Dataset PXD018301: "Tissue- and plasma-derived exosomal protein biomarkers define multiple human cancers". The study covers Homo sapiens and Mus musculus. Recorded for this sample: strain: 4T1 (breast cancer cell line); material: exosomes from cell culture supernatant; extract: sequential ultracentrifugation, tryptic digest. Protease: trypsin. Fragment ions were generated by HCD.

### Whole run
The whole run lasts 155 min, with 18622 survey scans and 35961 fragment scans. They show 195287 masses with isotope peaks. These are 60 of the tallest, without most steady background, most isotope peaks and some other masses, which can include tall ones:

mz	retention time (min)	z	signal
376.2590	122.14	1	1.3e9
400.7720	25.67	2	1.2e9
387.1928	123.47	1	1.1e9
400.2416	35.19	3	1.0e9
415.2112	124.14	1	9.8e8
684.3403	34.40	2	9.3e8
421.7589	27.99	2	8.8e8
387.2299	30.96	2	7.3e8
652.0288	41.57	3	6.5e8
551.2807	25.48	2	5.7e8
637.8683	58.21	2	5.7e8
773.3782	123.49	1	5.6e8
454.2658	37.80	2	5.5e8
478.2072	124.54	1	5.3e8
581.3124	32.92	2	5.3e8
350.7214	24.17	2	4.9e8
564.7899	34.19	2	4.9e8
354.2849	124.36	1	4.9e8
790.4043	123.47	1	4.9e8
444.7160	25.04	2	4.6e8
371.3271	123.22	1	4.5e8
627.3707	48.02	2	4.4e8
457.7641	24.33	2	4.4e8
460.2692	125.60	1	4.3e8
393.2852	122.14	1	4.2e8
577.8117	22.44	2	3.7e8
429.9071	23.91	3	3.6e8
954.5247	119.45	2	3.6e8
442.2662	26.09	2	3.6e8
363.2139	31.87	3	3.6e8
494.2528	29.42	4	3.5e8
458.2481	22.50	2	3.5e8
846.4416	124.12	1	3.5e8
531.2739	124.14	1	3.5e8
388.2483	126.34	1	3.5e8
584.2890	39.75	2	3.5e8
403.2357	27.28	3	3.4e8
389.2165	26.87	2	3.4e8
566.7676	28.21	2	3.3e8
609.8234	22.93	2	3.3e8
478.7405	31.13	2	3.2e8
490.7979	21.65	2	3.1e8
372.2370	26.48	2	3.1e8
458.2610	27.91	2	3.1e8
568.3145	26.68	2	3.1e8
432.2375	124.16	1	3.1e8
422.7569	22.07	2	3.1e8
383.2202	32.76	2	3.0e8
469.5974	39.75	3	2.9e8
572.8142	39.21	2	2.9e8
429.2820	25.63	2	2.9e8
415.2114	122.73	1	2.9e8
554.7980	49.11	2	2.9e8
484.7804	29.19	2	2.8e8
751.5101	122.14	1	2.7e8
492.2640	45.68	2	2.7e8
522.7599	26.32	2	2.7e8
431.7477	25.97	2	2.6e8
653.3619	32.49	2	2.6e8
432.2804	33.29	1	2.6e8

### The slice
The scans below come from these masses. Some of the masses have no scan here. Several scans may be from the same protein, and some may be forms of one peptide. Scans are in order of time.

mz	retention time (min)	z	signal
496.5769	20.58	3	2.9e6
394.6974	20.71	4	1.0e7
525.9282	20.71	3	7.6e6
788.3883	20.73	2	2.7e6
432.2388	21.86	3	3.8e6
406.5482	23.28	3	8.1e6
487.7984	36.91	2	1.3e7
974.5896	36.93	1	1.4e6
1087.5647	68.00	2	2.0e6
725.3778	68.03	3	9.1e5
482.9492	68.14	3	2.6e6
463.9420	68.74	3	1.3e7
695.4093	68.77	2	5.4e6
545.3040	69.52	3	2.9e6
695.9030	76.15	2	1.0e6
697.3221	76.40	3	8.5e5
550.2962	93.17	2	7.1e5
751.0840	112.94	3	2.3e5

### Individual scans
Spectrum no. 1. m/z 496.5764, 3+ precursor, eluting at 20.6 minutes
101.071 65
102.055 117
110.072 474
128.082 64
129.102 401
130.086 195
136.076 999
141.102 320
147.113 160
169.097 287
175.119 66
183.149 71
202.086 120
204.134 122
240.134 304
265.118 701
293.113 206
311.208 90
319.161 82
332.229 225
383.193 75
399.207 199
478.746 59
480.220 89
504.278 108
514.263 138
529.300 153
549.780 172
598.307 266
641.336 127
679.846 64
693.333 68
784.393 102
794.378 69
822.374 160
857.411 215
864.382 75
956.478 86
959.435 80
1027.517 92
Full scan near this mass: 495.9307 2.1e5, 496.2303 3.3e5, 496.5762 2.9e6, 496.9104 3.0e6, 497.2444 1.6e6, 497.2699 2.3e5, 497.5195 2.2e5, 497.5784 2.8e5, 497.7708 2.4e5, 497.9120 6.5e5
Ions assigned:
* 147.11 = y1+
* 319.16 = y3+
* 529.30 = y5+
* 693.33 = b6+
* 822.37 = b7+
* 959.44 = b8+
* 480.22 = b8++
* 129.10 = y1-H2O+
* 130.09 = y1-NH3+
* 794.38 = a7+
* 383.19 = int(PIGD)
* 101.07 = imm Q
* 102.06 = imm E
* 110.07 = imm H
* 136.08 = imm Y
Candidate: TRYGSQEHPIGDK [90%]
Source protein: Ras GTPase-activating protein 3 (Rasa3, Q60790)

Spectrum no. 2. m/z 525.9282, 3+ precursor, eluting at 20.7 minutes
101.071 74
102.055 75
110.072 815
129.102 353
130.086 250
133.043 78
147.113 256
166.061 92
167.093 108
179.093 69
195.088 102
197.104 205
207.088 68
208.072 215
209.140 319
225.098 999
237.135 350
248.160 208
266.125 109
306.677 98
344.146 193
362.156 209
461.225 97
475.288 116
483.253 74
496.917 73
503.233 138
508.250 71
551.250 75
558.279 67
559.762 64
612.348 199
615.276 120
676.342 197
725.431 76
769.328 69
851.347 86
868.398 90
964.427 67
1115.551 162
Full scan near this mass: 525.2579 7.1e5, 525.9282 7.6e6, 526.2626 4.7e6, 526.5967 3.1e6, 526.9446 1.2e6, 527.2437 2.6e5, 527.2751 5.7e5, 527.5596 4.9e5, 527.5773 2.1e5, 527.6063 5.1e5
Ions assigned:
* 147.11 = y1+
* 248.16 = y2+
* 475.29 = y4+
* 612.35 = y5+
* 306.68 = y5++
* 725.43 = y6+
* 1115.55 = y9+
* 558.28 = y9++
* 676.34 = y11++
* 496.92 = y12+++
* 225.10 = b2+
* 362.16 = b3+
* 461.23 = b4+
* 851.35 = b7+
* 964.43 = b8+
* 551.25 = b9++
* 615.28 = b10++
* 129.10 = y1-H2O+
* 130.09 = y1-NH3+
* 207.09 = b2-H2O+
* 344.15 = b3-H2O+
* 197.10 = a2+
* 209.14 = int(HV-CO)
* 237.14 = int(HV)
* 266.13 = int(HQ)
* 508.25 = int(ELHQ)
* 101.07 = imm Q
* 102.06 = imm E
* 110.07 = imm H
* 133.04 = imm C(cam)
Candidate: SHHVTC(+57.02)ELHQVTK [99%]
Source protein: Dynactin associated protein (Dynap, Q9D7M5)

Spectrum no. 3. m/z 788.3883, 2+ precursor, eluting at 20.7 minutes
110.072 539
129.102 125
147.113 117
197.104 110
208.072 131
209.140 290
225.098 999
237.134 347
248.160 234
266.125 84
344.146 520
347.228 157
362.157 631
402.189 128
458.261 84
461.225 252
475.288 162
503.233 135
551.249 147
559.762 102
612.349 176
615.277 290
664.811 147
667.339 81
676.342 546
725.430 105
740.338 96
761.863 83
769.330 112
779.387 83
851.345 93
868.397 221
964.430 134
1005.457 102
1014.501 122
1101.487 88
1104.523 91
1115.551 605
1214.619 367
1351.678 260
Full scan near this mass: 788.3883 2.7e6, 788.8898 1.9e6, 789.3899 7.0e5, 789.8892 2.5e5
Same neutral mass as scan 2, in a different charge state and at about the same time. The peaks in common include scan 2's b10++, y1+, y2+, y4+, y5+, y6+, y9+ and y11++.
Ions assigned:
* 147.11 = y1+
* 248.16 = y2+
* 347.23 = y3+
* 475.29 = y4+
* 612.35 = y5+
* 725.43 = y6+
* 1014.50 = y8+
* 1115.55 = y9+
* 1214.62 = y10+
* 1351.68 = y11+
* 676.34 = y11++
* 225.10 = b2+
* 362.16 = b3+
* 461.23 = b4+
* 851.35 = b7+
* 964.43 = b8+
* 1101.49 = b9+
* 551.25 = b9++
* 615.28 = b10++
* 664.81 = b11++
* 129.10 = y1-H2O+
* 458.26 = y4-NH3+
* 667.34 = y11-H2O++
* 344.15 = b3-H2O+
* 197.10 = a2+
* 779.39 = p-H2O++
* 209.14 = int(HV-CO)
* 237.13 = int(HV)
* 266.13 = int(HQ)
* 110.07 = imm H
Candidate: SHHVTC(+57.02)ELHQVTK [99%]
Source protein: Dynactin associated protein (Dynap, Q9D7M5)

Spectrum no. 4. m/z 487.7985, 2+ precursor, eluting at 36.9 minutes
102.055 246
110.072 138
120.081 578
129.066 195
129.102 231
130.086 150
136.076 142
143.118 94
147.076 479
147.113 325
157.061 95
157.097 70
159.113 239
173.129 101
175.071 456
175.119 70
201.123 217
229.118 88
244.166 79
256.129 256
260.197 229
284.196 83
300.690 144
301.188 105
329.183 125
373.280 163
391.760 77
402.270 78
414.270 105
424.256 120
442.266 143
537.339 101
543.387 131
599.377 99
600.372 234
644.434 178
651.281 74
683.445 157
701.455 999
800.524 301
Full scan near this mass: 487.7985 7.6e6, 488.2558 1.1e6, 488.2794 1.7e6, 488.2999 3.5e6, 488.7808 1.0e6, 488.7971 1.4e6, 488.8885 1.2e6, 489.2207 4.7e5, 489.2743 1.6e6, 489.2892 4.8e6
Ions assigned:
* 147.11 = y1+
* 260.20 = y2+
* 373.28 = y3+
* 543.39 = y5+
* 644.43 = y6+
* 701.46 = y7+
* 800.52 = y8+
* 175.07 = b2+
* 129.10 = y1-H2O+
* 130.09 = y1-NH3+
* 683.45 = y7-H2O+
* 391.76 = y8-H2O++
* 157.06 = b2-H2O+
* 256.13 = b3-H2O+
* 147.08 = a2+
* 157.10 = int(VG)
* 284.20 = int(GLL)
* 329.18 = int(GTGL)
Candidate: SSVGTGLLLK [99%]
Source protein: Transferrin receptor protein 1 (Tfrc, Q62351)

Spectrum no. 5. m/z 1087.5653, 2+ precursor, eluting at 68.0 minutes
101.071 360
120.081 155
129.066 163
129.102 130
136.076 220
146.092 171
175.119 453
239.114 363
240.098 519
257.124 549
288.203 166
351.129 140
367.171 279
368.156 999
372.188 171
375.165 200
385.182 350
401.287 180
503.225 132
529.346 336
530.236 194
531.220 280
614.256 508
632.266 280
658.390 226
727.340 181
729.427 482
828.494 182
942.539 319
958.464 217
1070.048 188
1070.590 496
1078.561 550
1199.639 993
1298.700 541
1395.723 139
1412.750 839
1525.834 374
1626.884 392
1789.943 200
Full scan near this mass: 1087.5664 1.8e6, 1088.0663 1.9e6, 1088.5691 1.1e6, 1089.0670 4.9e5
Ions assigned:
* 175.12 = y1+
* 288.20 = y2+
* 401.29 = y3+
* 529.35 = y4+
* 658.39 = y5+
* 729.43 = y6+
* 828.49 = y7+
* 942.54 = y8+
* 1070.59 = y9+
* 1199.64 = y10+
* 1298.70 = y11+
* 1412.75 = y12+
* 1525.83 = y13+
* 1626.88 = y14+
* 1789.94 = y15+
* 257.12 = b2+
* 385.18 = b3+
* 1395.72 = y12-NH3+
* 239.11 = b2-H2O+
* 240.10 = b2-NH3+
* 367.17 = b3-H2O+
* 368.16 = b3-NH3+
* 530.24 = b4-H2O+
* 531.22 = b4-NH3+
* 632.27 = b5-NH3+
* 958.46 = b8-NH3+
* 101.07 = a1+
* 1078.56 = p-H2O++
* 136.08 = imm Y
Candidate: QQQYTLNVEQNVAEQLLR [99%]
Source protein: Dynactin associated protein (Dynap, Q9D7M5)

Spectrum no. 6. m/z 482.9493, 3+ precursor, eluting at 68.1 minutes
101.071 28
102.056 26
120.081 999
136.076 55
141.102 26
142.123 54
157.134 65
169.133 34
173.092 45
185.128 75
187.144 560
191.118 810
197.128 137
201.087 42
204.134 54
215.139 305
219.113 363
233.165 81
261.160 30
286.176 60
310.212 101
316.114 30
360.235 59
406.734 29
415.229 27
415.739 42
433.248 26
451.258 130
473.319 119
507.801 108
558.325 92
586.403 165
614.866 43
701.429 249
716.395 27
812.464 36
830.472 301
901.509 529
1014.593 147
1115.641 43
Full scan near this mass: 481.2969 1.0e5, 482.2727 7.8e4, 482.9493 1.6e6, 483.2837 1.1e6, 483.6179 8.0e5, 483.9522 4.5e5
Ions assigned: no ion series assigned
Candidate: unassigned

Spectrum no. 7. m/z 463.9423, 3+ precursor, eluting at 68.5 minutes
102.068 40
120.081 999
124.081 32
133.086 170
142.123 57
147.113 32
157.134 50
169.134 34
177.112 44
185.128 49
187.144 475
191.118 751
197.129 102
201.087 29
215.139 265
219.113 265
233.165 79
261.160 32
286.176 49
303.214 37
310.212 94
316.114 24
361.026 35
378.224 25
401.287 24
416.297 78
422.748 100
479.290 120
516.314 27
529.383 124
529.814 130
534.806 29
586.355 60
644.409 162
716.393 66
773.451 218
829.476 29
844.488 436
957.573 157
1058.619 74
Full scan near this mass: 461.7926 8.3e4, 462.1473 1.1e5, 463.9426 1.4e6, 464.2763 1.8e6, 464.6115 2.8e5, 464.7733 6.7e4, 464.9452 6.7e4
Ions assigned:
* 147.11 = y1+
* 303.21 = y2+
* 416.30 = y3+
* 529.38 = y4+
* 644.41 = y5+
* 773.45 = y6+
* 844.49 = y7+
* 422.75 = y7++
* 957.57 = y8+
* 479.29 = y8++
* 1058.62 = y9+
* 529.81 = y9++
* 586.36 = y10++
* 219.11 = b2+
* 378.22 = y6-H2O++
* 191.12 = a2+
* 157.13 = int(LA-CO)
* 185.13 = int(LA)
* 187.14 = int(LT-CO)
* 197.13 = int(LT-H2O)
* 201.09 = int(AE)
* 215.14 = int(LT)
* 233.17 = int(FL-CO)
* 261.16 = int(FL)
* 286.18 = int(TLA)
* 316.11 = int(AED)
* 120.08 = imm F
Candidate: AFLTLAEDILRK [99%]
Source protein: Ras-related protein Rab-10 (Rab10, P61027)

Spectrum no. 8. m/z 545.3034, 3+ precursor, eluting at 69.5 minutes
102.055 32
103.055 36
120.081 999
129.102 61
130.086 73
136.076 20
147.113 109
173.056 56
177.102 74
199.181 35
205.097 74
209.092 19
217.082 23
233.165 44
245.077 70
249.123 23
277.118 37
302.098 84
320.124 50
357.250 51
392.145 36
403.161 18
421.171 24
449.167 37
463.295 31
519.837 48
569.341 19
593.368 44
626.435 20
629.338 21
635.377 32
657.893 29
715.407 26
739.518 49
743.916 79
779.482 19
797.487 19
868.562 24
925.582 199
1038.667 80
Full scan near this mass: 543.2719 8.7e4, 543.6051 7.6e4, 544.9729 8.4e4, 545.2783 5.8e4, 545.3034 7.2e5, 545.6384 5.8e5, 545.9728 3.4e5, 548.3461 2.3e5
Ions assigned:
* 147.11 = y1+
* 357.25 = y3+
* 626.44 = y5+
* 739.52 = y6+
* 868.56 = y7+
* 925.58 = y8+
* 463.30 = y8++
* 1038.67 = y9+
* 519.84 = y9++
* 593.37 = y10++
* 657.89 = y11++
* 715.41 = y12++
* 743.92 = y13++
* 205.10 = b2+
* 320.12 = b3+
* 449.17 = b4+
* 129.10 = y1-H2O+
* 130.09 = y1-NH3+
* 177.10 = a2+
* 421.17 = a4+
* 173.06 = int(GD)
* 217.08 = int(DE-CO)
* 245.08 = int(DE)
* 249.12 = int(EF-CO)
* 277.12 = int(EF)
* 302.10 = int(GDE)
* 392.15 = int(DEF)
* 102.06 = imm E
* 120.08 = imm F
Candidate: FGDEFLGELRLPLK [70%]; FGDEFLGELRIPLK [30%]
I/L variants: identical fragment masses.
Source protein: Ras GTPase-activating protein 3 (Rasa3, Q60790)

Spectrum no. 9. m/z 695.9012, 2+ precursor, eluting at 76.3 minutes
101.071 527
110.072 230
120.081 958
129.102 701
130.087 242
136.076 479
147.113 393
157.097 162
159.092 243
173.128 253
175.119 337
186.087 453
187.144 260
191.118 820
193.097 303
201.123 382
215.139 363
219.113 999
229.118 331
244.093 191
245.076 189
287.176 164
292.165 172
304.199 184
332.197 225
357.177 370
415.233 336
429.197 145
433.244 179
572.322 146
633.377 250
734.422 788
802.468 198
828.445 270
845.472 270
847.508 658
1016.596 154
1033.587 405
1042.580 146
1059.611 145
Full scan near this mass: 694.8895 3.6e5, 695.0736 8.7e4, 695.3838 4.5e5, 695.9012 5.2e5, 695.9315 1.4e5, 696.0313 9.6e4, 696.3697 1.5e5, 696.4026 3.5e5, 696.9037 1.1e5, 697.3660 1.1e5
Compared with scan 7, the neutral mass is about 0.98 Da heavier. The peaks in common include scan 7's b2+ and y1+. Moved by the same mass: scan 7's y2+ to 304.20, y7+ to 845.47, y9+ to 1059.61.
Ions assigned:
* 147.11 = y1+
* 304.20 = y2+
* 845.47 = y7+
* 1059.61 = y9+
* 219.11 = b2+
* 332.20 = b3+
* 433.24 = b4+
* 129.10 = y1-H2O+
* 130.09 = y1-NH3+
* 828.45 = y7-NH3+
* 1042.58 = y9-NH3+
* 415.23 = b4-H2O+
* 191.12 = a2+
* 429.20 = int(LAED)
* 120.08 = imm F
Candidate: AFLTLAEDILR(+0.98)K [90%]
Source protein: Ras-related protein Rab-10 (Rab10, P61027)

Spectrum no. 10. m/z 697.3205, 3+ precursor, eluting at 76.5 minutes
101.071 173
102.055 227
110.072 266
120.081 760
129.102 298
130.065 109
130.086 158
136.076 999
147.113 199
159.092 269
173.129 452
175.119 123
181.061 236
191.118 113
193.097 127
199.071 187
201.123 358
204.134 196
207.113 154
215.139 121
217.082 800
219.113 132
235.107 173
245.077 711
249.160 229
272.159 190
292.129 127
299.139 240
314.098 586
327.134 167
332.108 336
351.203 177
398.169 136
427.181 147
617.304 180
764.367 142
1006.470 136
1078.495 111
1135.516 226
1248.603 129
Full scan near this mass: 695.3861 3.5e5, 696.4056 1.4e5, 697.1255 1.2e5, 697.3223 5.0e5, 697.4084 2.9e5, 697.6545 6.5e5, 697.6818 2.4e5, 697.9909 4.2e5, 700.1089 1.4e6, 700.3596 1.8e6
Ions assigned:
* 147.11 = y1+
* 617.30 = y4+
* 764.37 = y5+
* 1006.47 = y7+
* 1135.52 = y8+
* 1248.60 = y9+
* 245.08 = b2+
* 332.11 = b3+
* 129.10 = y1-H2O+
* 130.09 = y1-NH3+
* 314.10 = b3-H2O+
* 427.18 = b4-H2O+
* 217.08 = a2+
* 173.13 = int(SL-CO)
* 201.12 = int(SL)
* 207.11 = int(AY-CO)
* 235.11 = int(AY)
* 272.16 = int(SLA)
* 299.14 = int(YY-CO)
* 327.13 = int(YY)
* 398.17 = int(AYY)
* 101.07 = imm Q
* 102.06 = imm E
* 110.07 = imm H
* 120.08 = imm F
* 136.08 = imm Y
Candidate: DESLAYYIENQFH(+57.02)EFK [45%]; DESLAYYIENQFHE(+57.02)FK [20%]; something unlisted [35%]
Positional isomers that this scan does not fully resolve.
Source protein: Transferrin receptor protein 1 (Tfrc, Q62351), if the peptide is right

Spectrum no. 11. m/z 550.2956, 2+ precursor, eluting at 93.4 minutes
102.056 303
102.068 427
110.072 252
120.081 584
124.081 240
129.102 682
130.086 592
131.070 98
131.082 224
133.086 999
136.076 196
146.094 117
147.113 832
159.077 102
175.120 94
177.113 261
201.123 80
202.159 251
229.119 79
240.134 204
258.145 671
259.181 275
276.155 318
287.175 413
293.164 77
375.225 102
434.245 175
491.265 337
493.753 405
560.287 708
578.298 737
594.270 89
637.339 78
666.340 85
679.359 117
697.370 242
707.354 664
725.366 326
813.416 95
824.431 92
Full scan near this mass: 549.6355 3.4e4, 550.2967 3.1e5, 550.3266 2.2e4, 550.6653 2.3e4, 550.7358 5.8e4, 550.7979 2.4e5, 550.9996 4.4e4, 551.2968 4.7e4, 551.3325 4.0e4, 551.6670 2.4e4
Ions assigned: no ion series assigned
Candidate: no peptide assigned

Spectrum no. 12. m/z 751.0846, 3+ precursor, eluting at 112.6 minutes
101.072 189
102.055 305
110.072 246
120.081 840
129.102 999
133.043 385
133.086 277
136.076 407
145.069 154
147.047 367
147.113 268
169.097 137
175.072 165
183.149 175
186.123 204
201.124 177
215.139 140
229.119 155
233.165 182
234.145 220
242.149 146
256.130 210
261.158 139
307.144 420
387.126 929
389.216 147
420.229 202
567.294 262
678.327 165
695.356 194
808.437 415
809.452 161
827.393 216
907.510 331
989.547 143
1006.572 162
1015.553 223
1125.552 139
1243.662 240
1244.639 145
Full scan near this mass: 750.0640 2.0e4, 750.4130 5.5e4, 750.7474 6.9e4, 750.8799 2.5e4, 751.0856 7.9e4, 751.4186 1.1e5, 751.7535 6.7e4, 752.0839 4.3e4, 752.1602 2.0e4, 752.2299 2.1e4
Ions assigned:
* 147.11 = y1+
* 234.15 = y2+
* 827.39 = y7+
* 1125.55 = y10+
* 989.55 = y18++
* 175.07 = b2+
* 129.10 = y1-H2O+
* 256.13 = b3-H2O+
* 101.07 = imm Q
* 120.08 = imm F
Candidate: SSVGTGLLLK(+57.02)LAQVFSDMISK [35%]; something unlisted [65%]
Source protein: Transferrin receptor protein 1 (Tfrc, Q62351), if the peptide is right

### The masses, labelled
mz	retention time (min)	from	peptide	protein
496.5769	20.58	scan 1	TRYGSQEHPIGDK	Rasa3
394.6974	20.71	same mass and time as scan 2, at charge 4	SHHVTC(+57.02)ELHQVTK	Dynap
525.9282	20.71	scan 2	SHHVTC(+57.02)ELHQVTK	Dynap
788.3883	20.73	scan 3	SHHVTC(+57.02)ELHQVTK	Dynap
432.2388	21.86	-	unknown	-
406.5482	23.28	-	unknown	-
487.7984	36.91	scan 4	SSVGTGLLLK	Tfrc
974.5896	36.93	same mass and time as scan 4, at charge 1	SSVGTGLLLK	Tfrc
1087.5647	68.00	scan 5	QQQYTLNVEQNVAEQLLR	Dynap
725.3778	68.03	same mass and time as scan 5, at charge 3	QQQYTLNVEQNVAEQLLR	Dynap
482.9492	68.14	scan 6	unknown	-
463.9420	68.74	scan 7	AFLTLAEDILRK	Rab10
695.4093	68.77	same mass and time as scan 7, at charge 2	AFLTLAEDILRK	Rab10
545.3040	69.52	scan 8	FGDEFLGELRLPLK (I or L uncertain)	Rasa3
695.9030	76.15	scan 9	AFLTLAEDILR(+0.98)K	Rab10
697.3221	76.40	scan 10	DESLAYYIENQFH(+57.02)EFK (only a guess)	Tfrc, if the peptide is right
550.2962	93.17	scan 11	unknown	-
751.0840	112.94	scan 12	SSVGTGLLLK(+57.02)LAQVFSDMISK (only a guess)	Tfrc, if the peptide is right

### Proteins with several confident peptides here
- Scans 1 and 8: 2 peptides of Ras GTPase-activating protein 3 (Rasa3, Q60790). These scans cover residues 238-251 and 805-817 of its 834 residues.
- Scans 2, 3 and 5: 2 peptides of Dynactin associated protein (Dynap, Q9D7M5). These scans cover residues 5-22 and 37-49 of its 161 residues.